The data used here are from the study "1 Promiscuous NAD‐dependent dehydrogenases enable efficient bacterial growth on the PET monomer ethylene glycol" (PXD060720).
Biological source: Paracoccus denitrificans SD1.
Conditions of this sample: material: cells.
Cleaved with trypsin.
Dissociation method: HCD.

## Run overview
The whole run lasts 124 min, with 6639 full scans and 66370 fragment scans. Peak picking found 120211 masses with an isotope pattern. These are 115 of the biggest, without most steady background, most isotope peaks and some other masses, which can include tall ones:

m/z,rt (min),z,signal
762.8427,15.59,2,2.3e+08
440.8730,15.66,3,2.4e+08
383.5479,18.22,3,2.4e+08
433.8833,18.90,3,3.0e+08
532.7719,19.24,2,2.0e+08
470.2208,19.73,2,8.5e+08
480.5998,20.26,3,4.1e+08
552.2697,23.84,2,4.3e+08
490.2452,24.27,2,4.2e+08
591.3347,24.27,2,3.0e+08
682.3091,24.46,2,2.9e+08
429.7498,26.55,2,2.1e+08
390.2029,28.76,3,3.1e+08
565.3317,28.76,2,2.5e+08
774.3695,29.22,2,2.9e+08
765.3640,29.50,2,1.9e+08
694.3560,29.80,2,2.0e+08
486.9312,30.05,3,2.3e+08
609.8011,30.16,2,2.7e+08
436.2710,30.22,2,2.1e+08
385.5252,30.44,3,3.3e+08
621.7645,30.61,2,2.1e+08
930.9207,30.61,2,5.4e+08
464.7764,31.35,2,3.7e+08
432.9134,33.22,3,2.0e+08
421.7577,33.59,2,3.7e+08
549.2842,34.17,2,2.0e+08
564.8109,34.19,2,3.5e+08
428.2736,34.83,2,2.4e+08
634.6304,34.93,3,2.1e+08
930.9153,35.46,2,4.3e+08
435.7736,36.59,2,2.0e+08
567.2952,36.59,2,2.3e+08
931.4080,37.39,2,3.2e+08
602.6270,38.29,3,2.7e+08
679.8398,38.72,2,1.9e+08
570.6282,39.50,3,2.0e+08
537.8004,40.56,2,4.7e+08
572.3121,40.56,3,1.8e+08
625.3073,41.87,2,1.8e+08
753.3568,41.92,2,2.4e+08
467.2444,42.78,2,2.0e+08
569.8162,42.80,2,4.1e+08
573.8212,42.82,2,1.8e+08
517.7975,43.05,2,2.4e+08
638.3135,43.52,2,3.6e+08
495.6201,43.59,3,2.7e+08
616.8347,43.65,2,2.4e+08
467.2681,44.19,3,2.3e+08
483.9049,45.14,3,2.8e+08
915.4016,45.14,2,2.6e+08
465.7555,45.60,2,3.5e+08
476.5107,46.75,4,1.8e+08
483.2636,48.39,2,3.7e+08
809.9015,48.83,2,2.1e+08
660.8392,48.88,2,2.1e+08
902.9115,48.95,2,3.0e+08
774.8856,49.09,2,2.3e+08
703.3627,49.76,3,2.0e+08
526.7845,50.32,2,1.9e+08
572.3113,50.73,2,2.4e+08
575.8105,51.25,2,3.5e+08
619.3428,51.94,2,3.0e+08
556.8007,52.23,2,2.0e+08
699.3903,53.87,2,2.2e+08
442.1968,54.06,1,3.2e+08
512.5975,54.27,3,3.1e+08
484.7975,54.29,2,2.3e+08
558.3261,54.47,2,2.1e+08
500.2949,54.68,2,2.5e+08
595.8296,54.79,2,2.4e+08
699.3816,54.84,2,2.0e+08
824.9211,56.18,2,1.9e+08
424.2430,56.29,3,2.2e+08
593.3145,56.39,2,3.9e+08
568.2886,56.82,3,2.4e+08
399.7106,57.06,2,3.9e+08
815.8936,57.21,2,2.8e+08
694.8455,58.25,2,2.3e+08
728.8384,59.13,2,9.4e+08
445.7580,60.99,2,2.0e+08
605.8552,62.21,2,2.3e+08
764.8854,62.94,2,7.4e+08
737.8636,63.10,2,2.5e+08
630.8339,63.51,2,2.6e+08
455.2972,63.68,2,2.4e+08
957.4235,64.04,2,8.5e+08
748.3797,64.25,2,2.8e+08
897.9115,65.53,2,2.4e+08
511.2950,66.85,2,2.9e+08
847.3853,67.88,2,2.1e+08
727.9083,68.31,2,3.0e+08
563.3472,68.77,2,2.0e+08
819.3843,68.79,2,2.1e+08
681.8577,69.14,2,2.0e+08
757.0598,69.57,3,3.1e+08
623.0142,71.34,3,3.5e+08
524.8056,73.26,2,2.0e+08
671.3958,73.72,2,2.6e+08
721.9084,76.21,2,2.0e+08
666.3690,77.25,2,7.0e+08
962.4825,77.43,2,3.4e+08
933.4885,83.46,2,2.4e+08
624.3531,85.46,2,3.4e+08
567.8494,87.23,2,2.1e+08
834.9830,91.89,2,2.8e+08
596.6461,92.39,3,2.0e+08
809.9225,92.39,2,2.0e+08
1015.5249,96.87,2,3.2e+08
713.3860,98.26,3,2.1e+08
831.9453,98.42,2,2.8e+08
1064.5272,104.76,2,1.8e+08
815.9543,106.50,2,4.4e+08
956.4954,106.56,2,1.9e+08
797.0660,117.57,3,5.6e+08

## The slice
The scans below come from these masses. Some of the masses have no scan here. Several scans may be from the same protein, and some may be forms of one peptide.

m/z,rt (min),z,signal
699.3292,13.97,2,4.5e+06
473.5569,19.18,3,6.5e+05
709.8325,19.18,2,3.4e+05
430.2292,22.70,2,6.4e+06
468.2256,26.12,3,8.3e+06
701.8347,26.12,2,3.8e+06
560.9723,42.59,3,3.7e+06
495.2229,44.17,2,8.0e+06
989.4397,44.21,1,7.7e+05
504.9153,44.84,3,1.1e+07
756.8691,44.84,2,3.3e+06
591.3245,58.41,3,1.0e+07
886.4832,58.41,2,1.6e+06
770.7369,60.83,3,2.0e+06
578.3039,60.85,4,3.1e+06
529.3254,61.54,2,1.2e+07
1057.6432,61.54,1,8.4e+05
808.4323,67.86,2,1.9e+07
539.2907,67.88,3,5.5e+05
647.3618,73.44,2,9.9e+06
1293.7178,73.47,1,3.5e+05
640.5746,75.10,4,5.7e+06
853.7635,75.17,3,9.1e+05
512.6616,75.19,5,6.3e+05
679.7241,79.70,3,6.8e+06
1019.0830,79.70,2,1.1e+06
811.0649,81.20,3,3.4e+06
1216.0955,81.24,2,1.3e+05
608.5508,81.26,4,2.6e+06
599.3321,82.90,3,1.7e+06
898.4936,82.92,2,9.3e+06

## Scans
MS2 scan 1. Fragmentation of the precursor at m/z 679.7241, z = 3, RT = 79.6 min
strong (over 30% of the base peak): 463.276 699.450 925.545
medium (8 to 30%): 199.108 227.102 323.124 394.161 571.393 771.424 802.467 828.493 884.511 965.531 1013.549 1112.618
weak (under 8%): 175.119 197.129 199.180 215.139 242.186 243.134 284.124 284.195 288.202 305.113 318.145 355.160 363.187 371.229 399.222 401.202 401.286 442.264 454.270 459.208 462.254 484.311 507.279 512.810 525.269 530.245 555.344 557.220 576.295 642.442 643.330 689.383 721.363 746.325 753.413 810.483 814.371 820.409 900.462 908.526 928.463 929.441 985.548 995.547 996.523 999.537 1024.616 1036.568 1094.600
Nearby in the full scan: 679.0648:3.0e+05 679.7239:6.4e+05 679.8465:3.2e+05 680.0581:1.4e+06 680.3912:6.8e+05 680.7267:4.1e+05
Peak identities: 175.119 y1, 288.202 y2, 401.286 y3, 571.393 y5, 699.450 y7, 828.493 y8, 925.545 y9, 463.276 y9²⁺, 1024.616 y10, 512.810 y10²⁺, 242.186 b2, 371.229 b3, 484.311 b4, 555.344 b5, 771.424 b7, 884.511 b8, 1013.549 b9, 507.279 b9²⁺, 1112.618 b10, 810.483 y8-H2O, 908.526 y9-NH3, 454.270 y9-H2O²⁺, 689.383 y13-H2O²⁺, 753.413 b7-H2O, 995.547 b9-H2O, 996.523 b9-NH3, 1094.600 b10-H2O, 197.129 internal VP, 199.108 internal PE-CO, 215.139 internal EI-CO, 227.102 internal PE, 243.134 internal EI, 284.124 internal PEG, 284.195 internal GLI, 355.160 internal PEGA, 401.202 internal EIAS, 442.264 internal KEIA, 459.208 internal SELE, 525.269 internal PEGAGL
Interpretation: LKEIASELEVPEGAGLIIR
Estimated confidence: 0.99
Close rivals: n/a
Protein: Ribonuclease E (rne, A1B6A5)

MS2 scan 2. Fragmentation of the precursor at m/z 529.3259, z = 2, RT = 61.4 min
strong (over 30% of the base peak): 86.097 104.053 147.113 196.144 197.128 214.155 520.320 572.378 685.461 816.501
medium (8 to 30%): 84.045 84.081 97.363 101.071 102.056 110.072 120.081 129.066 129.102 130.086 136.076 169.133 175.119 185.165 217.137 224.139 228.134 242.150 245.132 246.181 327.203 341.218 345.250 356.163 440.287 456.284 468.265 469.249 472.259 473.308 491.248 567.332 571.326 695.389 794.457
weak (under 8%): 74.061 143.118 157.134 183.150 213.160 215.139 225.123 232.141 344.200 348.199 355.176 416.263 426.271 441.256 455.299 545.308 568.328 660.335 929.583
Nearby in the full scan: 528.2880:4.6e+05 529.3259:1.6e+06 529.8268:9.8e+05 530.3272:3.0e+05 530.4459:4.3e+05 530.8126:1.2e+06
Peak identities: 147.113 y1, 246.181 y2, 345.250 y3, 473.308 y4, 572.378 y5, 685.461 y6, 816.501 y7, 929.583 y8, 242.150 b2, 129.102 y1-H2O, 130.086 y1-NH3, 455.299 y4-H2O, 456.284 y4-NH3, 224.139 b2-H2O, 225.123 b2-NH3, 355.176 b3-H2O, 356.163 b3-NH3, 468.265 b4-H2O, 469.249 b4-NH3, 567.332 b5-H2O, 695.389 b6-H2O, 794.457 b7-H2O, 101.071 a1, 214.155 a2, 520.320 p-H2O²⁺, 185.165 internal LV-CO, 213.160 internal LV, 217.137 internal IM-CO, 228.134 internal VQ, 245.132 internal IM, 327.203 internal VQV, 341.218 internal LVQ, 344.200 internal MLV, 426.271 internal VQVV, 440.287 internal LVQV, 472.259 internal MLVQ, 84.045 imm(Q-NH3), 84.081 imm(K-NH3), 86.097 imm(L/I), 104.053 imm(M)
Interpretation: QIMLVQVVK
Estimated confidence: 0.99
Close rivals: n/a
Protein: Ribonuclease E (rne, A1B6A5)

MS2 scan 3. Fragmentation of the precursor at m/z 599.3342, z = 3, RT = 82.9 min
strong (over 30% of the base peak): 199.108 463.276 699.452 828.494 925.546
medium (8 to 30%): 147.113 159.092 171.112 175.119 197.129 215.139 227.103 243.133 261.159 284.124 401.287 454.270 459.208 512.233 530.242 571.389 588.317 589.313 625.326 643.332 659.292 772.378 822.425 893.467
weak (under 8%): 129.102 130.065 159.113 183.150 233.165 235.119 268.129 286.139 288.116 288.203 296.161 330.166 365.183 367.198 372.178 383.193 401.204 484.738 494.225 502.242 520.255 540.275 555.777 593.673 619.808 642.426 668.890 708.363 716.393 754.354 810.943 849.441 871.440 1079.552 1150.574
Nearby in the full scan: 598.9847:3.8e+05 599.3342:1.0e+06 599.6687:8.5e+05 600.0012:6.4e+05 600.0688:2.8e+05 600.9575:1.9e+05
Compared with scan 1, the neutral mass is about 241.17 Da lighter. The peaks in common include that scan's y1, y2, y3, y5, y7, y8, y9 and y9²⁺. Shifted by that mass: scan 1's b7 to 530.242 (b5 here), b8 to 643.332 (b6 here), b9 to 772.378 (b7 here), b10 to 871.440 (b8 here).
Peak identities: 175.119 y1, 288.203 y2, 401.287 y3, 571.389 y5, 642.426 y6, 699.452 y7, 828.494 y8, 925.546 y9, 463.276 y9²⁺, 243.133 b2, 401.204 b4, 530.242 b5, 643.332 b6, 772.378 b7, 871.440 b8, 454.270 y9-H2O²⁺, 296.161 b3-H2O, 383.193 b4-H2O, 512.233 b5-H2O, 625.326 b6-H2O, 754.354 b7-H2O, 215.139 a2, 171.112 internal GL, 197.129 internal VP, 227.103 internal PE, 284.124 internal PEG, 330.166 internal SEL, 372.178 internal ELE, 459.208 internal SELE
Interpretation: EIASELEVPEGAGLIIR
Estimated confidence: 0.90
Close rivals: n/a
Protein: Ribonuclease E (rne, A1B6A5)
Likely also present: TPSVFLAWAPHPMNVK (3+), giving 147.113 y1, 199.108 b2, 286.139 b3, 588.317 y5, 716.393 b7, 822.425 y7, 893.467 y8, 1079.552 y9, 1150.574 y10

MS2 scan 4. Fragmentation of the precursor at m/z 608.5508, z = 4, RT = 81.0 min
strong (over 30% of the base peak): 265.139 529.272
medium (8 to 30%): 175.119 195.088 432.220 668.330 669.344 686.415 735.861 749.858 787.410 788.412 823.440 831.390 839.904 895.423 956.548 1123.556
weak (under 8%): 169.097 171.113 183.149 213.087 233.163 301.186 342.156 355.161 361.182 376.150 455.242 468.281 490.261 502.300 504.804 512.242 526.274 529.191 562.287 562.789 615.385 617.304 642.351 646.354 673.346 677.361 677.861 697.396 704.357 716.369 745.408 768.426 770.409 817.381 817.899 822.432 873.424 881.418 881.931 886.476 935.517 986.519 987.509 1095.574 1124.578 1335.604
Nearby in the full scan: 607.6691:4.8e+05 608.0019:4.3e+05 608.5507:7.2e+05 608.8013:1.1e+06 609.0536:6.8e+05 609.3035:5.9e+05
Peak identities: 175.119 y1, 361.182 y3, 432.220 y4, 529.272 y5, 265.139 y5²⁺, 642.351 y6, 770.409 y7, 195.088 b2, 342.156 b3, 455.242 b4, 526.274 b5, 673.346 b6, 873.424 b8, 986.519 b9, 1123.556 b10, 562.287 b10²⁺, 668.330 b12²⁺, 749.858 b13²⁺, 831.390 b14²⁺, 895.423 b15²⁺, 512.242 y5-NH3, 1095.574 a10, 169.097 internal PA, 213.087 internal PD, 355.161 internal PAAD, 376.150 internal PDY, 562.789 b10²⁺ 13C
Interpretation: HGFLAFAEIHPDYYQIPAADR
Estimated confidence: 0.99
Close rivals: n/a
Protein: Ribonuclease E (rne, A1B6A5)

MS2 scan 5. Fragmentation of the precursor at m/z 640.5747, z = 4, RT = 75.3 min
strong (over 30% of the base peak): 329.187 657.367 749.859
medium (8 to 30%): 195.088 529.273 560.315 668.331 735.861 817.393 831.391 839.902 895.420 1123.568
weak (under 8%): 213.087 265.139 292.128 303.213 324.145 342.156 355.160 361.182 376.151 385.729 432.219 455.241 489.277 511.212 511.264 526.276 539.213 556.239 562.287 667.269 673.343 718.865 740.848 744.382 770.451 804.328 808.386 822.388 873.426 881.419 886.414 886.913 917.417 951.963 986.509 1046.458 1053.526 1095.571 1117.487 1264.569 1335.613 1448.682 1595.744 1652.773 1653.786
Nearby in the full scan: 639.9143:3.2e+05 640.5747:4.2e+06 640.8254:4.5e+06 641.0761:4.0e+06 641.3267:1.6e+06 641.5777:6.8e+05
Relative to scan 4, this peptide measures about 128.10 Da heavier. Shared peaks include scan 4's b8, b9, b10, b10²⁺, b12²⁺, b13²⁺, b14²⁺ and b15²⁺. Moved by the same mass, divided by the ion's charge: that scan's y1 to 303.213 (y2 here), y3 to 489.277 (y4 here), y4 to 560.315 (y5 here), y5 to 657.367 (y6 here), y5²⁺ to 329.187 (y6²⁺ here).
Peak identities: 303.213 y2, 489.277 y4, 560.315 y5, 657.367 y6, 329.187 y6²⁺, 770.451 y7, 385.729 y7²⁺, 718.865 y12²⁺, 195.088 b2, 342.156 b3, 455.241 b4, 526.276 b5, 673.343 b6, 744.382 b7, 873.426 b8, 986.509 b9, 1123.568 b10, 562.287 b10²⁺, 668.331 b12²⁺, 749.859 b13²⁺, 831.391 b14²⁺, 895.420 b15²⁺, 951.963 b16²⁺, 324.145 b3-H2O, 740.848 b13-H2O²⁺, 822.388 b14-H2O²⁺, 886.414 b15-H2O²⁺, 886.913 b15-NH3²⁺, 1095.571 a10, 213.087 internal PD, 292.128 internal YQ, 355.160 internal PAAD, 376.151 internal PDY, 511.264 internal PAADR, 539.213 internal PDYY, 667.269 internal PDYYQ
Interpretation: HGFLAFAEIHPDYYQIPAADRK
Estimated confidence: 0.99
Close rivals: n/a
Protein: Ribonuclease E (rne, A1B6A5)

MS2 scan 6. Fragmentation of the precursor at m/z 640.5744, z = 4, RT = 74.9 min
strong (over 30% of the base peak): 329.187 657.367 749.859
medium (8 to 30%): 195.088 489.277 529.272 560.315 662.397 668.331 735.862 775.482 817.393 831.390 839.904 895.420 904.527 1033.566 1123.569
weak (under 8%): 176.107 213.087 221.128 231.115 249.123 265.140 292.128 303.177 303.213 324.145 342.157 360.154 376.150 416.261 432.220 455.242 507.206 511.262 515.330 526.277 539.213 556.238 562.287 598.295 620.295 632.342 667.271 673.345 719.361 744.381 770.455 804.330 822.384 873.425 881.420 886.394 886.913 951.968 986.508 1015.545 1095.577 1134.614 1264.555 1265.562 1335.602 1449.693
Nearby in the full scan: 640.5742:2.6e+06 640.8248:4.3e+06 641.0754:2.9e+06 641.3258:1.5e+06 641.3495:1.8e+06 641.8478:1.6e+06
Same precursor as scan 5 and at about the same time. The peaks in common include scan 5's b15²⁺, b16²⁺, y2, y4, y5, y6, y6²⁺ and y7.
Peak identities: 303.213 y2, 489.277 y4, 560.315 y5, 657.367 y6, 329.187 y6²⁺, 770.455 y7, 195.088 b2, 342.157 b3, 455.242 b4, 526.277 b5, 673.345 b6, 744.381 b7, 873.425 b8, 986.508 b9, 1123.569 b10, 562.287 b10²⁺, 668.331 b12²⁺, 749.859 b13²⁺, 831.390 b14²⁺, 895.420 b15²⁺, 951.968 b16²⁺, 324.145 b3-H2O, 822.384 b14-H2O²⁺, 886.913 b15-NH3²⁺, 1095.577 a10, 213.087 internal PD, 292.128 internal YQ, 376.150 internal PDY, 511.262 internal PAADR, 539.213 internal PDYY, 667.271 internal PDYYQ
Interpretation: HGFLAFAEIHPDYYQIPAADRK
Estimated confidence: 0.99
Close rivals: n/a
Protein: Ribonuclease E (rne, A1B6A5)

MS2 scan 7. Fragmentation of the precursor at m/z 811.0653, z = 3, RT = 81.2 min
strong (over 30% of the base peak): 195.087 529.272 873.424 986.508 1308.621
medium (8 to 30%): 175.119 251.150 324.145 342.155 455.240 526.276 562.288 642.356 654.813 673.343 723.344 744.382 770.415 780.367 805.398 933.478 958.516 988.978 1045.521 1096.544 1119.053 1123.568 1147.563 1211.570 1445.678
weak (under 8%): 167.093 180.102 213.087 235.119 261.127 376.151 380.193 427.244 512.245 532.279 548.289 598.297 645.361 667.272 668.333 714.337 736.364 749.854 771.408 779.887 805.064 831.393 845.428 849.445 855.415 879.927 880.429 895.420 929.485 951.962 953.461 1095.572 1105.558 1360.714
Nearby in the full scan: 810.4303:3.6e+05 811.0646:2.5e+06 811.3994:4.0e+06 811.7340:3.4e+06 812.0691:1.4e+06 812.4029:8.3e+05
The same neutral mass as scan 4, at another charge and at about the same time. The peaks in common include that scan's b12²⁺, b13²⁺, b14²⁺, b15²⁺, y1, y5, y6 and y7.
Peak identities: 175.119 y1, 529.272 y5, 642.356 y6, 770.415 y7, 933.478 y8, 1096.544 y9, 1211.570 y10, 1308.621 y11, 654.813 y11²⁺, 1445.678 y12, 723.344 y12²⁺, 779.887 y13²⁺, 879.927 y15²⁺, 953.461 y16²⁺, 988.978 y17²⁺, 1045.521 y18²⁺, 1119.053 y19²⁺, 1147.563 y20²⁺, 195.087 b2, 342.155 b3, 455.240 b4, 526.276 b5, 673.343 b6, 744.382 b7, 873.424 b8, 986.508 b9, 1123.568 b10, 562.288 b10²⁺, 668.333 b12²⁺, 749.854 b13²⁺, 831.393 b14²⁺, 895.420 b15²⁺, 951.962 b16²⁺, 512.245 y5-NH3, 714.337 y12-H2O²⁺, 324.145 b3-H2O, 855.415 b8-H2O, 1105.558 b10-H2O, 167.093 a2, 427.244 a4, 845.428 a8, 958.516 a9, 1095.572 a10, 805.064 p-H2O³⁺, 213.087 internal PD, 235.119 internal HP, 251.150 internal IH, 376.151 internal PDY, 380.193 internal EIH, 667.272 internal PDYYQ, 805.398 p-H2O³⁺ 13C, 880.429 y15²⁺ 13C
Interpretation: HGFLAFAEIHPDYYQIPAADR
Estimated confidence: 0.99
Close rivals: n/a
Protein: Ribonuclease E (rne, A1B6A5)

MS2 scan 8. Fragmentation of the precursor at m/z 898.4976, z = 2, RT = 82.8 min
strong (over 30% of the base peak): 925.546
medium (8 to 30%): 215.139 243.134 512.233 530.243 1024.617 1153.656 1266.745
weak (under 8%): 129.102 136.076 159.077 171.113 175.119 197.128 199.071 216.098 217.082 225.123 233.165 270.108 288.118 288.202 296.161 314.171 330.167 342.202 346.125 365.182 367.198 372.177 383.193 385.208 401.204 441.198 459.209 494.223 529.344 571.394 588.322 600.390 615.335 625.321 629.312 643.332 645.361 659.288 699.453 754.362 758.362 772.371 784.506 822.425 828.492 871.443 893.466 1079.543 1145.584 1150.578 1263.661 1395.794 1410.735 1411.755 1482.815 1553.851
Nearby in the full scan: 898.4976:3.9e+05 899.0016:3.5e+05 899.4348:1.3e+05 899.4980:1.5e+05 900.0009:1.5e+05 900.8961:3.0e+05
The same neutral mass as scan 3, in a different charge state and at about the same time. The peaks in common include scan 3's b7, b8, y1, y2, y5, y7, y8 and y9.
Peak identities: 175.119 y1, 288.202 y2, 571.394 y5, 699.453 y7, 828.492 y8, 925.546 y9, 1024.617 y10, 1153.656 y11, 1266.745 y12, 1395.794 y13, 1482.815 y14, 1553.851 y15, 243.134 b2, 314.171 b3, 401.204 b4, 530.243 b5, 643.332 b6, 772.371 b7, 871.443 b8, 225.123 b2-H2O, 296.161 b3-H2O, 383.193 b4-H2O, 512.233 b5-H2O, 625.321 b6-H2O, 754.362 b7-H2O, 215.139 a2, 615.335 a6, 159.077 internal AS, 171.113 internal GL, 197.128 internal VP, 199.071 internal SE-H2O, 217.082 internal SE, 270.108 internal ASE-H2O, 288.118 internal ASE, 330.167 internal SEL, 342.202 internal LEV, 372.177 internal ELE, 459.209 internal SELE
Interpretation: EIASELEVPEGAGLIIR
Estimated confidence: 0.99
Close rivals: n/a
Protein: Ribonuclease E (rne, A1B6A5)

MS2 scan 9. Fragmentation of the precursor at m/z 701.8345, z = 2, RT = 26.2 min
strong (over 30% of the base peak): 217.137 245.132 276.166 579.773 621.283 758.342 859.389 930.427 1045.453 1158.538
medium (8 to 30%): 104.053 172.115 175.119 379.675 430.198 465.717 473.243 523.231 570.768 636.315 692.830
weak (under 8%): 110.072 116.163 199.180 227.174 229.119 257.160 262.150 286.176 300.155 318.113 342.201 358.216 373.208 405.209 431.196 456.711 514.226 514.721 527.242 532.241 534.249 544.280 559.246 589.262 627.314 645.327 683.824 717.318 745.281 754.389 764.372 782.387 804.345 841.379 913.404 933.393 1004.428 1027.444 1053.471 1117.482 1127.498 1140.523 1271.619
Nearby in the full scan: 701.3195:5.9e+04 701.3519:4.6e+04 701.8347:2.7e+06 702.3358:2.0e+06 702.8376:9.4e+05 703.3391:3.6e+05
Peak identities: 175.119 y1, 276.166 y2, 405.209 y3, 534.249 y4, 621.283 y5, 758.342 y6, 379.675 y6²⁺, 859.389 y7, 430.198 y7²⁺, 930.427 y8, 465.717 y8²⁺, 1045.453 y9, 523.231 y9²⁺, 1158.538 y10, 579.773 y10²⁺, 1271.619 y11, 636.315 y11²⁺, 245.132 b2, 358.216 b3, 473.243 b4, 544.280 b5, 645.327 b6, 782.387 b7, 1127.498 b10, 841.379 y7-H2O, 913.404 y8-NH3, 456.711 y8-H2O²⁺, 1027.444 y9-H2O, 514.226 y9-H2O²⁺, 514.721 y9-NH3²⁺, 1140.523 y10-H2O, 570.768 y10-H2O²⁺, 627.314 b6-H2O, 764.372 b7-H2O, 217.137 a2, 754.389 a7, 692.830 p-H2O²⁺, 199.180 internal LI-CO, 227.174 internal LI, 229.119 internal ID, 300.155 internal IDA, 342.201 internal LID, 104.053 imm(M), 110.072 imm(H)
Interpretation: MLIDATHSEETR
Estimated confidence: 0.99
Close rivals: n/a
Protein: Ribonuclease E (rne, A1B6A5)

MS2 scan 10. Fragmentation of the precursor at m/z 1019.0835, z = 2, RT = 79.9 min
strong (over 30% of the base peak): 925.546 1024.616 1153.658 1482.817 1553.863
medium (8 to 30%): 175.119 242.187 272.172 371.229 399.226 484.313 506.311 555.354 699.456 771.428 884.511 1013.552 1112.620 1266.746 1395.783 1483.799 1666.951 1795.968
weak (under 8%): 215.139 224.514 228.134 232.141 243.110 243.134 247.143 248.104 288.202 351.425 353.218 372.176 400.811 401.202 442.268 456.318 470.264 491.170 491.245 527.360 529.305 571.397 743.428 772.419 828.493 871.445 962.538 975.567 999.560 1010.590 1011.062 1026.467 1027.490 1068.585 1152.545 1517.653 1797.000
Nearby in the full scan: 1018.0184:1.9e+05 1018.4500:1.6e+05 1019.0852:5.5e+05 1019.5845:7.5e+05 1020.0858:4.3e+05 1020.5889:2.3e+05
Same neutral mass as scan 1, in a different charge state and at about the same time. The peaks in common include scan 1's b10, y1, y2, y5, y7, y8, y9 and y10.
Peak identities: 175.119 y1, 288.202 y2, 571.397 y5, 699.456 y7, 828.493 y8, 925.546 y9, 1024.616 y10, 1153.658 y11, 1266.746 y12, 1395.783 y13, 1482.817 y14, 1553.863 y15, 1666.951 y16, 1795.968 y17, 962.538 y18²⁺, 242.187 b2, 371.229 b3, 484.313 b4, 555.354 b5, 771.428 b7, 884.511 b8, 1013.552 b9, 1112.620 b10, 353.218 b3-H2O, 456.318 a4, 743.428 a7, 215.139 internal EI-CO, 243.134 internal EI, 372.176 internal ELE, 401.202 internal EIAS, 442.268 internal KEIA
Interpretation: LKEIASELEVPEGAGLIIR
Estimated confidence: 0.99
Close rivals: n/a
Protein: Ribonuclease E (rne, A1B6A5)

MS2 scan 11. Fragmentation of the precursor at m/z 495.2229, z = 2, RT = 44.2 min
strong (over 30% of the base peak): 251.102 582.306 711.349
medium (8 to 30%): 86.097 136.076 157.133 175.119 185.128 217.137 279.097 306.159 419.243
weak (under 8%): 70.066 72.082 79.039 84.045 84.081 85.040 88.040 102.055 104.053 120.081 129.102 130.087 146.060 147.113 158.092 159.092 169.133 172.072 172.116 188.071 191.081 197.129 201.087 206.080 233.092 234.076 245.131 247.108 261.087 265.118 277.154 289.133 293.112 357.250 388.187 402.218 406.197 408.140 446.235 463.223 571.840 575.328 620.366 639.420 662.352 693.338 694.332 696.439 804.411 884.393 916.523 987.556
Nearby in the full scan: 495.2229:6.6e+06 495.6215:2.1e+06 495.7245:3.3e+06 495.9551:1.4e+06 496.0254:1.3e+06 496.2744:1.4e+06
Peak identities: 175.119 y1, 306.159 y2, 419.243 y3, 582.306 y4, 711.349 y5, 279.097 b2, 408.140 b3, 158.092 y1-NH3, 289.133 y2-NH3, 402.218 y3-NH3, 693.338 y5-H2O, 261.087 b2-H2O, 88.040 a1, 251.102 a2, 217.137 internal LM-CO, 245.131 internal LM, 265.118 internal YE-CO, 277.154 internal YL, 293.112 internal YE, 388.187 internal EYL-H2O, 406.197 internal EYL, 84.045 imm(E-H2O), 86.097 imm(L/I), 102.055 imm(E), 104.053 imm(M), 136.076 imm(Y)
Interpretation: DYEYLMR
Estimated confidence: 0.99
Close rivals: n/a
Protein: Ribonuclease E (rne, A1B6A5)
Likely also present: ALLAEAGYGPGKPLK (3+), giving 147.113 y1, 185.128 b2, 357.250 y3, 639.420 y6, 696.439 y7, 916.523 y9, 987.556 y10

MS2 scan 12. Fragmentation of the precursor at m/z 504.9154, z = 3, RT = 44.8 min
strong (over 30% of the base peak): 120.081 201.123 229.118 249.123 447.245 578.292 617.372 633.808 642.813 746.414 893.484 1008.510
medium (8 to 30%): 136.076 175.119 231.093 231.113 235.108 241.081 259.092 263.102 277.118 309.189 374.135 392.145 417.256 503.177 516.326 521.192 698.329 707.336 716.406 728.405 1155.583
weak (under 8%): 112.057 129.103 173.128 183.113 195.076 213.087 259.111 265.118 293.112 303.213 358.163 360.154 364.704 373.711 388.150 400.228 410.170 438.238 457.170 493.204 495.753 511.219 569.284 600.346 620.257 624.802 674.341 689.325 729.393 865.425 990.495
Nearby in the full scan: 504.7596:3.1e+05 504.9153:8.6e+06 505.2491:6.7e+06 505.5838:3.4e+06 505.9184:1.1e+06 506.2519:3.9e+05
Peak identities: 175.119 y1, 303.213 y2, 417.256 y3, 516.326 y4, 617.372 y5, 309.189 y5²⁺, 746.414 y6, 373.711 y6²⁺, 893.484 y7, 447.245 y7²⁺, 1008.510 y8, 1155.583 y9, 578.292 y9²⁺, 642.813 y10²⁺, 707.336 y11²⁺, 229.118 b2, 358.163 b3, 620.257 b5, 400.228 y3-NH3, 600.346 y5-NH3, 728.405 y6-H2O, 729.393 y6-NH3, 364.704 y6-H2O²⁺, 438.238 y7-H2O²⁺, 990.495 y8-H2O, 495.753 y8-H2O²⁺, 569.284 y9-H2O²⁺, 633.808 y10-H2O²⁺, 698.329 y11-H2O²⁺, 201.123 a2, 235.108 internal FD-CO, 241.081 internal EE-H2O, 249.123 internal EF-CO, 259.092 internal EE, 263.102 internal FD, 277.118 internal EF, 374.135 internal EFD-H2O, 392.145 internal EFD, 410.170 internal FDF, 120.081 imm(F)
Interpretation: VEEFDFETVNKR
Estimated confidence: 0.99
Close rivals: n/a
Protein: Ribonuclease E (rne, A1B6A5)

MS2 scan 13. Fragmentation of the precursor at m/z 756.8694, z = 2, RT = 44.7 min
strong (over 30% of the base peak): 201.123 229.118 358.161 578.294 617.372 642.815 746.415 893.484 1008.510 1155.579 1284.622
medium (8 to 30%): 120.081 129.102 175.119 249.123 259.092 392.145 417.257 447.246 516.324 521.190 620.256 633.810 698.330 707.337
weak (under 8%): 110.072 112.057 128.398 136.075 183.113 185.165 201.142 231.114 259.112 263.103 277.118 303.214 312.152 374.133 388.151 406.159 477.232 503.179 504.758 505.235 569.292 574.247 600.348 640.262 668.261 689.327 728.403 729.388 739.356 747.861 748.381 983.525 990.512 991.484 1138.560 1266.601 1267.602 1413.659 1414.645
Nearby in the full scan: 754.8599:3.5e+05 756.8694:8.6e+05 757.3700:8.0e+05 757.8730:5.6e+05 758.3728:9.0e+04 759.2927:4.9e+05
The same neutral mass as scan 12, in a different charge state and at about the same time. The peaks in common include scan 12's y6, y7, y7²⁺, y8, y9, y9²⁺, y10²⁺ and y11²⁺.
Peak identities: 175.119 y1, 303.214 y2, 417.257 y3, 516.324 y4, 617.372 y5, 746.415 y6, 893.484 y7, 447.246 y7²⁺, 1008.510 y8, 504.758 y8²⁺, 1155.579 y9, 578.294 y9²⁺, 1284.622 y10, 642.815 y10²⁺, 1413.659 y11, 707.337 y11²⁺, 229.118 b2, 358.161 b3, 620.256 b5, 600.348 y5-NH3, 728.403 y6-H2O, 729.388 y6-NH3, 991.484 y8-NH3, 1138.560 y9-NH3, 569.292 y9-H2O²⁺, 1266.601 y10-H2O, 1267.602 y10-NH3, 633.810 y10-H2O²⁺, 698.330 y11-H2O²⁺, 201.123 a2, 747.861 p-H2O²⁺, 249.123 internal EF-CO, 259.092 internal EE, 263.103 internal FD, 277.118 internal EF, 374.133 internal EFD-H2O, 388.151 internal EEF-H2O, 392.145 internal EFD, 406.159 internal EEF, 477.232 internal FETV, 521.190 internal EEFD, 120.081 imm(F)
Interpretation: VEEFDFETVNKR
Estimated confidence: 0.99
Close rivals: n/a
Protein: Ribonuclease E (rne, A1B6A5)

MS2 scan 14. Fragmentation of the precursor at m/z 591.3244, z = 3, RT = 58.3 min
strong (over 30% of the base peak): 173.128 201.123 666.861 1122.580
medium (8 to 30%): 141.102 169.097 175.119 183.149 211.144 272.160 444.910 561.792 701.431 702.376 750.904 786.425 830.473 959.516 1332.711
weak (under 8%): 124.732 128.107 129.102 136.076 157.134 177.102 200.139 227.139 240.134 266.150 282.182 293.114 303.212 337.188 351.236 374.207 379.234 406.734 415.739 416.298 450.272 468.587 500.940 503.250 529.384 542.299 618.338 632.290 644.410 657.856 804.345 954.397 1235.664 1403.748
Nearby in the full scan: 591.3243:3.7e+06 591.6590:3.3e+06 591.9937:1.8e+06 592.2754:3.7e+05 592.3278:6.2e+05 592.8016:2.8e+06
Peak identities: 175.119 y1, 303.212 y2, 416.298 y3, 529.384 y4, 644.410 y5, 701.431 y6, 830.473 y7, 415.739 y7²⁺, 959.516 y8, 1122.580 y9, 561.792 y9²⁺, 1235.664 y10, 618.338 y10²⁺, 1332.711 y11, 666.861 y11²⁺, 1403.748 y12, 702.376 y12²⁺, 750.904 y13²⁺, 500.940 y13³⁺, 786.425 y14²⁺, 201.123 b2, 272.160 b3, 200.139 y3-NH3²⁺, 406.734 y7-H2O²⁺, 657.856 y11-H2O²⁺, 173.128 a2, 141.102 internal AP-CO, 169.097 internal AP, 183.149 internal PI-CO, 211.144 internal PI, 240.134 internal APA, 266.150 internal PAP, 282.182 internal IAP, 293.114 internal YE, 337.188 internal APAP, 374.207 internal PIY, 379.234 internal PAPI, 503.250 internal PIYE, 542.299 internal PAPIY, 632.290 internal PIYEE, 136.076 imm(Y)
Interpretation: SIAPAPIYEEGDLIKR
Estimated confidence: 0.99
Close rivals: n/a
Protein: Ribonuclease E (rne, A1B6A5)

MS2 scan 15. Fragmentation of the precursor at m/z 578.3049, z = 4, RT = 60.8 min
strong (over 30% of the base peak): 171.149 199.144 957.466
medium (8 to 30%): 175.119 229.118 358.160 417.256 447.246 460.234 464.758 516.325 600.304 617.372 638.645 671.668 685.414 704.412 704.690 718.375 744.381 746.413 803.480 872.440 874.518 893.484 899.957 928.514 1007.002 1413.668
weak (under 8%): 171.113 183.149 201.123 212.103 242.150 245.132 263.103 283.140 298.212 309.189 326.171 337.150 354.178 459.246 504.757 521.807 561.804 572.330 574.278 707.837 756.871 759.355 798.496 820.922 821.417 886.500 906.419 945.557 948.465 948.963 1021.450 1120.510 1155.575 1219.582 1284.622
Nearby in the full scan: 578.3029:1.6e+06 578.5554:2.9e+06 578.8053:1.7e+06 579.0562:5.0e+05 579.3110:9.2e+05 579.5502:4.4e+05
Against scan 12, the neutral mass is about 797.47 Da heavier. The peaks in common include scan 12's y3, y4, y5, y5²⁺, y6, y7, y7²⁺ and y9.
Peak identities: 175.119 y1, 417.256 y3, 516.325 y4, 617.372 y5, 309.189 y5²⁺, 746.413 y6, 893.484 y7, 447.246 y7²⁺, 504.757 y8²⁺, 1155.575 y9, 1284.622 y10, 1413.668 y11, 756.871 y12²⁺, 820.922 y13²⁺, 899.957 y15²⁺, 600.304 y15³⁺, 957.466 y16²⁺, 638.645 y16³⁺, 1007.002 y17²⁺, 671.668 y17³⁺, 704.690 y18³⁺, 199.144 b2, 298.212 b3, 948.465 y16-H2O²⁺, 171.149 a2, 201.123 internal TV, 229.118 internal VE, 263.103 internal FD, 358.160 internal VEE, 821.417 y13²⁺ 13C, 948.963 y16-H2O²⁺ 13C
Interpretation: VVVVDGTKVEEFDFETVNKR
Estimated confidence: 0.99
Close rivals: n/a
Protein: Ribonuclease E (rne, A1B6A5)

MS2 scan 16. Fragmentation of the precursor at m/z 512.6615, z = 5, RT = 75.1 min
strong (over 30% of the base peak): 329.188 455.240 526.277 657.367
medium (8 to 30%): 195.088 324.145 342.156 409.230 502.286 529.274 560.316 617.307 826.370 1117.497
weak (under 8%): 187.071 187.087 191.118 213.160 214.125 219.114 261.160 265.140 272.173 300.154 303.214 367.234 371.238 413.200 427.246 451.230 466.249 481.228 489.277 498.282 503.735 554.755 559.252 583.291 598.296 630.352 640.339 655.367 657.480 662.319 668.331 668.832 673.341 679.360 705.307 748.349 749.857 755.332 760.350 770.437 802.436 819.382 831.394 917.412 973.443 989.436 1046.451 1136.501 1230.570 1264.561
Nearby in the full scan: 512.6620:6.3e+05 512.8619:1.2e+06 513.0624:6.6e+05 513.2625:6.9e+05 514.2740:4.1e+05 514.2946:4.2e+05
Same neutral mass as scan 5, in a different charge state and at about the same time. Shared peaks include that scan's b12²⁺, b13²⁺, b14²⁺, y2, y4, y5, y6 and y6²⁺.
Peak identities: 303.214 y2, 489.277 y4, 560.316 y5, 657.367 y6, 329.188 y6²⁺, 195.088 b2, 342.156 b3, 455.240 b4, 526.277 b5, 673.341 b6, 668.331 b12²⁺, 749.857 b13²⁺, 831.394 b14²⁺, 640.339 y6-NH3, 324.145 b3-H2O, 427.246 a4, 498.282 a5, 187.071 internal AD, 191.118 internal AF-CO, 219.114 internal AF, 261.160 internal FL, 451.230 internal AEIH, 668.832 b12²⁺ 13C
Interpretation: HGFLAFAEIHPDYYQIPAADRK
Estimated confidence: 0.99
Close rivals: n/a
Protein: Ribonuclease E (rne, A1B6A5)

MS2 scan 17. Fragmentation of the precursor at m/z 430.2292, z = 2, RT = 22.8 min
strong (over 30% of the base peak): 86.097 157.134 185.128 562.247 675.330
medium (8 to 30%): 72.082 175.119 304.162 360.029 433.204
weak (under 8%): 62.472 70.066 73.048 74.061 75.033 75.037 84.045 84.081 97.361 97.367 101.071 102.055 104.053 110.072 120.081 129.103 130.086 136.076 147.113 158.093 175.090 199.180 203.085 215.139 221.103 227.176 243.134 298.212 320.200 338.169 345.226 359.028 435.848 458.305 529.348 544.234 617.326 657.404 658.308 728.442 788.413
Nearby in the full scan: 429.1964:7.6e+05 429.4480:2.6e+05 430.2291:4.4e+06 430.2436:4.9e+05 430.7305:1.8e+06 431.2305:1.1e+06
Peak identities: 175.119 y1, 304.162 y2, 433.204 y3, 562.247 y4, 675.330 y5, 338.169 y5²⁺, 788.413 y6, 185.128 b2, 298.212 b3, 158.093 y1-NH3, 544.234 y4-H2O, 658.308 y5-NH3, 157.134 a2, 199.180 internal LL-CO, 215.139 internal LE-CO, 227.176 internal LL, 243.134 internal LE, 84.045 imm(E-H2O), 86.097 imm(L/I), 102.055 imm(E)
Interpretation: ALLEEER
Estimated confidence: 0.99
Close rivals: n/a
Protein: Ribonuclease E (rne, A1B6A5)

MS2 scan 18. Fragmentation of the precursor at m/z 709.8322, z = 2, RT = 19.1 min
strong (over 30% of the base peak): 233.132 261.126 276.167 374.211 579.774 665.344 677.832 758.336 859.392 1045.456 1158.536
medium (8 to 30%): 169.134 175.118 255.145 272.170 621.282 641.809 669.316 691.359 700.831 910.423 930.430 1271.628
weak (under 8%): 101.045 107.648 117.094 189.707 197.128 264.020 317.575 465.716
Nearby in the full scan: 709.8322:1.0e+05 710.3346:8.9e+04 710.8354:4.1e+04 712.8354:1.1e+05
Relative to scan 9, the neutral mass is about 16.00 Da heavier. The peaks in common include scan 9's y6, y7, y8, y8²⁺, y9, y10, y10²⁺ and y11. Moved by the same mass: that scan's b2 to 261.126, b3 to 374.211.
Peak identities: 175.118 y1, 276.167 y2, 621.282 y5, 758.336 y6, 859.392 y7, 930.430 y8, 465.716 y8²⁺, 1045.456 y9, 1158.536 y10, 579.774 y10²⁺, 1271.628 y11, 261.126 b2, 374.211 b3, 197.128 b2-CH4SO, 233.132 a2, 677.832 p-CH4SO²⁺, 700.831 p-H2O²⁺
Interpretation: M[+15.9949]LIDATHSEETR
Estimated confidence: 0.99
Close rivals: n/a
Protein: Ribonuclease E (rne, A1B6A5)

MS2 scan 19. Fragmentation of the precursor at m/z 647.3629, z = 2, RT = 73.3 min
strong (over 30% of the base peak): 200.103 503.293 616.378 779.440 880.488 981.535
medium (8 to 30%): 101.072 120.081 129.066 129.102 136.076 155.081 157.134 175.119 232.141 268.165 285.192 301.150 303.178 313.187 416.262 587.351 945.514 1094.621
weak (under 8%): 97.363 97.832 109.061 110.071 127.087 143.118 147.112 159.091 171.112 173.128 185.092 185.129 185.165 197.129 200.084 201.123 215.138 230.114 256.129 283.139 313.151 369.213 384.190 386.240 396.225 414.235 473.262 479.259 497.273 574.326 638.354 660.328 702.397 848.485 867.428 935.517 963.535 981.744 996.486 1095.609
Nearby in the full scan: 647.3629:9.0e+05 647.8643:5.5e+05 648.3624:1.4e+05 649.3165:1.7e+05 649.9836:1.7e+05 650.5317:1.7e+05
Peak identities: 175.119 y1, 232.141 y2, 303.178 y3, 416.262 y4, 503.293 y5, 616.378 y6, 779.440 y7, 880.488 y8, 981.535 y9, 1094.621 y10, 129.066 b2, 200.103 b3, 313.187 b4, 414.235 b5, 963.535 y9-H2O, 574.326 y11-H2O²⁺, 396.225 b5-H2O, 497.273 b6-H2O, 101.072 a2, 285.192 a4, 386.240 a5, 638.354 p-H2O²⁺, 157.134 internal AL-CO, 173.128 internal LS-CO, 185.129 internal AL, 197.129 internal LT-H2O, 201.123 internal LS, 215.138 internal LT, 136.076 imm(Y)
Interpretation: GAALTTYLSLAGR
Estimated confidence: 0.99
Close rivals: n/a
Protein: Ribonuclease E (rne, A1B6A5)

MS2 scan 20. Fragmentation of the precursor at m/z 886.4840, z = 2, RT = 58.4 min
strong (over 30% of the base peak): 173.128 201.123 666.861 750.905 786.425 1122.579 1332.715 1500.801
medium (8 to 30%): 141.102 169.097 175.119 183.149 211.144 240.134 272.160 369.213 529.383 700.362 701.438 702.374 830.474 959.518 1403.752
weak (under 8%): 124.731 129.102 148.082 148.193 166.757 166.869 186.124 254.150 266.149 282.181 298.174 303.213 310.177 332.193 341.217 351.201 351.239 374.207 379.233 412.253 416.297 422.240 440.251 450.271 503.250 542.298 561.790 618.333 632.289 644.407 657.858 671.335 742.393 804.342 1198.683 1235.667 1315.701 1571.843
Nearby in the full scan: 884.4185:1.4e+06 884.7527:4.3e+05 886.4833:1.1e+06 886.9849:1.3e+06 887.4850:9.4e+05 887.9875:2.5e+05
The same neutral mass as scan 14, at another charge and at about the same time. Recurring here: that scan's y10, y10²⁺, y11, y11²⁺, y12, y12²⁺, y13²⁺ and y14²⁺.
Peak identities: 175.119 y1, 303.213 y2, 416.297 y3, 529.383 y4, 644.407 y5, 830.474 y7, 959.518 y8, 1122.579 y9, 561.790 y9²⁺, 1235.667 y10, 618.333 y10²⁺, 1332.715 y11, 666.861 y11²⁺, 1403.752 y12, 702.374 y12²⁺, 1500.801 y13, 750.905 y13²⁺, 1571.843 y14, 786.425 y14²⁺, 201.123 b2, 272.160 b3, 369.213 b4, 440.251 b5, 657.858 y11-H2O²⁺, 742.393 y13-NH3²⁺, 254.150 b3-H2O, 351.201 b4-H2O, 422.240 b5-H2O, 173.128 a2, 341.217 a4, 412.253 a5, 141.102 internal AP-CO, 169.097 internal AP, 183.149 internal PI-CO, 211.144 internal PI, 240.134 internal APA, 266.149 internal PAP, 282.181 internal IAP, 374.207 internal PIY, 379.233 internal PAPI, 503.250 internal PIYE, 542.298 internal PAPIY, 632.289 internal PIYEE, 671.335 internal PAPIYE
Interpretation: SIAPAPIYEEGDLIKR
Estimated confidence: 0.99
Close rivals: n/a
Protein: Ribonuclease E (rne, A1B6A5)

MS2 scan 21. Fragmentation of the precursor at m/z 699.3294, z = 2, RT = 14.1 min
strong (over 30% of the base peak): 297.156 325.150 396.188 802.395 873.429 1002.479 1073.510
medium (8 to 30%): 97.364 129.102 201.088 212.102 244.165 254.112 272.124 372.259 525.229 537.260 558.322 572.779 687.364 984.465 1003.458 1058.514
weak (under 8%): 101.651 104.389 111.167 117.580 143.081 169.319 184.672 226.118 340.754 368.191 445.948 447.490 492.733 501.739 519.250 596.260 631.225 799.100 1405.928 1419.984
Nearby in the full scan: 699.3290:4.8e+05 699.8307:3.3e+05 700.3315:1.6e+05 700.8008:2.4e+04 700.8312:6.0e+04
Peak identities: 244.165 y2, 372.259 y3, 558.322 y5, 687.364 y6, 802.395 y7, 873.429 y8, 1002.479 y9, 501.739 y9²⁺, 1073.510 y10, 537.260 y10²⁺, 572.779 y11²⁺, 254.112 b3, 325.150 b4, 396.188 b5, 525.229 b6, 596.260 b7, 129.102 y1-H2O, 984.465 y9-H2O, 492.733 y9-H2O²⁺, 226.118 a3, 297.156 a4, 368.191 a5, 143.081 internal AA, 201.088 internal AE, 272.124 internal AAE
Interpretation: [-17.0265]-QAAAAEADEGEKPK
Estimated confidence: 0.99
Close rivals: n/a
Protein: Ribonuclease E (rne, A1B6A5)

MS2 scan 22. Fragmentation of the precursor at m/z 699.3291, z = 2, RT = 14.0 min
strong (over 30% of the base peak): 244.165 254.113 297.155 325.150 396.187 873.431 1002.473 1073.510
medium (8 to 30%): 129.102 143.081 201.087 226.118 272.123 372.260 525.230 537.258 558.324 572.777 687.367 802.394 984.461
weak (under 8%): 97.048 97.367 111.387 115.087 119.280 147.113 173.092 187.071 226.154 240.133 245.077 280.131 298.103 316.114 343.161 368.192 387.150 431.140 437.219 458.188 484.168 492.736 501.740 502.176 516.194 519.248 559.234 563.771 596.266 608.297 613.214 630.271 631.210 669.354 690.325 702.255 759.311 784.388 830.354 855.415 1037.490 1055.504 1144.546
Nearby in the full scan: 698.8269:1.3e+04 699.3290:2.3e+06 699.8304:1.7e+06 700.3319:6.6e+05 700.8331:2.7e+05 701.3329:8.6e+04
Same precursor as scan 21 and at about the same time. Shared peaks include that scan's y6, y7, y8, y9, y9²⁺, y10, y10²⁺ and y11²⁺.
Peak identities: 147.113 y1, 244.165 y2, 372.260 y3, 558.324 y5, 687.367 y6, 802.394 y7, 873.431 y8, 437.219 y8²⁺, 1002.473 y9, 501.740 y9²⁺, 1073.510 y10, 537.258 y10²⁺, 1144.546 y11, 572.777 y11²⁺, 608.297 y12²⁺, 254.113 b3, 325.150 b4, 396.187 b5, 525.230 b6, 596.266 b7, 129.102 y1-H2O, 226.154 y2-H2O, 669.354 y6-H2O, 784.388 y7-H2O, 855.415 y8-H2O, 984.461 y9-H2O, 492.736 y9-H2O²⁺, 1055.504 y10-H2O, 563.771 y11-H2O²⁺, 226.118 a3, 297.155 a4, 368.192 a5, 690.325 p-H2O²⁺, 115.087 internal AA-CO, 143.081 internal AA, 173.092 internal AE-CO, 187.071 internal AD, 201.087 internal AE, 245.077 internal DE, 272.123 internal AAE, 298.103 internal EAD-H2O, 316.114 internal EAD, 343.161 internal AAAE, 387.150 internal AEAD, 431.140 internal DEGE
Interpretation: [-17.0265]-QAAAAEADEGEKPK
Estimated confidence: 0.99
Close rivals: n/a
Protein: Ribonuclease E (rne, A1B6A5)

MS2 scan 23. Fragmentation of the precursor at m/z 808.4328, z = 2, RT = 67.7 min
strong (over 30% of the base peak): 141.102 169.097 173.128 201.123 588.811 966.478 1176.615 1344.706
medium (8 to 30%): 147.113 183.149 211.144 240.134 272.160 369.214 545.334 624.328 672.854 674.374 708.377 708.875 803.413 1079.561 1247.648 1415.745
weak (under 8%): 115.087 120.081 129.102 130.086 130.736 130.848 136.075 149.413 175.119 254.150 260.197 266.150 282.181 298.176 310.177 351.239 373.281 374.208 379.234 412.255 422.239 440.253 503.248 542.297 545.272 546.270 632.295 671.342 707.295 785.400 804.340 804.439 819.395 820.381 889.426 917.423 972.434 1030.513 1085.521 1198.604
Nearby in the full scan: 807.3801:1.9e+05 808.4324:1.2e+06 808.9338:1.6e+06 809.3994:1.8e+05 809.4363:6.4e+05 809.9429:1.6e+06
Against scan 14, this peptide measures about 156.10 Da lighter. Shared peaks include scan 14's b2 and b3. Shifted by that mass: scan 14's y2 to 147.113 (y1 here), y3 to 260.197 (y2 here), y4 to 373.281 (y3 here), y6 to 545.334 (y5 here), y7 to 674.374 (y6 here).
Peak identities: 147.113 y1, 260.197 y2, 373.281 y3, 545.334 y5, 674.374 y6, 803.413 y7, 966.478 y8, 1079.561 y9, 1176.615 y10, 588.811 y10²⁺, 1247.648 y11, 624.328 y11²⁺, 1344.706 y12, 672.854 y12²⁺, 1415.745 y13, 708.377 y13²⁺, 201.123 b2, 272.160 b3, 369.214 b4, 440.253 b5, 129.102 y1-H2O, 130.086 y1-NH3, 785.400 y7-H2O, 254.150 b3-H2O, 422.239 b5-H2O, 173.128 a2, 412.255 a5, 141.102 internal AP-CO, 169.097 internal AP, 183.149 internal PI-CO, 211.144 internal PI, 240.134 internal APA, 266.150 internal PAP, 282.181 internal IAP, 374.208 internal PIY, 379.234 internal PAPI, 503.248 internal PIYE, 542.297 internal PAPIY, 632.295 internal PIYEE, 671.342 internal PAPIYE, 136.075 imm(Y), 708.875 y13²⁺ 13C
Interpretation: SIAPAPIYEEGDLIK
Estimated confidence: 0.99
Close rivals: n/a
Protein: Ribonuclease E (rne, A1B6A5)

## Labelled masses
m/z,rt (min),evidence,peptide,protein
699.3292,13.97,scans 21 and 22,[-17.0265]-QAAAAEADEGEKPK,rne
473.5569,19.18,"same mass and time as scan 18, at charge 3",M[+15.9949]LIDATHSEETR,rne
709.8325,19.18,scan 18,M[+15.9949]LIDATHSEETR,rne
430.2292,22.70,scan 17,ALLEEER,rne
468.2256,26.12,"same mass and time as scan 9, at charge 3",MLIDATHSEETR,rne
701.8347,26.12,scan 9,MLIDATHSEETR,rne
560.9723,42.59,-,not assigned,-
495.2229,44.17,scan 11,DYEYLMR,rne
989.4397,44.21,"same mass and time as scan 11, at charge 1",DYEYLMR,rne
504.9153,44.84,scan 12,VEEFDFETVNKR,rne
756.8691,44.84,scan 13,VEEFDFETVNKR,rne
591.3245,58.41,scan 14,SIAPAPIYEEGDLIKR,rne
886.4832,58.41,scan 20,SIAPAPIYEEGDLIKR,rne
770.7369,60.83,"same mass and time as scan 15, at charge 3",VVVVDGTKVEEFDFETVNKR,rne
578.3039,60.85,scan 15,VVVVDGTKVEEFDFETVNKR,rne
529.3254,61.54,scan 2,QIMLVQVVK,rne
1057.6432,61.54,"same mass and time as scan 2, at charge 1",QIMLVQVVK,rne
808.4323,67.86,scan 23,SIAPAPIYEEGDLIK,rne
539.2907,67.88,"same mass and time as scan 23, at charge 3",SIAPAPIYEEGDLIK,rne
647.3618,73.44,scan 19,GAALTTYLSLAGR,rne
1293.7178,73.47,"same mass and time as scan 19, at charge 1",GAALTTYLSLAGR,rne
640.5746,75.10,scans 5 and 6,HGFLAFAEIHPDYYQIPAADRK,rne
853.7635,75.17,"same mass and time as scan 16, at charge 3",HGFLAFAEIHPDYYQIPAADRK,rne
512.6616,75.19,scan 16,HGFLAFAEIHPDYYQIPAADRK,rne
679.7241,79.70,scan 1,LKEIASELEVPEGAGLIIR,rne
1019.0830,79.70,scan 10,LKEIASELEVPEGAGLIIR,rne
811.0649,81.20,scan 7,HGFLAFAEIHPDYYQIPAADR,rne
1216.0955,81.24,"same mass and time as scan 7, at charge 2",HGFLAFAEIHPDYYQIPAADR,rne
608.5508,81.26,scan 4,HGFLAFAEIHPDYYQIPAADR,rne
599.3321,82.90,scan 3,EIASELEVPEGAGLIIR,rne
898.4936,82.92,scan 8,EIASELEVPEGAGLIIR,rne

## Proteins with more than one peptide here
- Scans 1, 2, 3, 4, 5, 6, 7, 8, 9, 10, 11, 12, 13, 14, 15, 16, 17, 18, 19, 20, 21, 22 and 23: 14 peptides of Ribonuclease E (rne, A1B6A5). These scans cover residues 5-36, 66-108, 218-226, 233-245, 272-290, 304-310 and 322-337 of its 869 residues.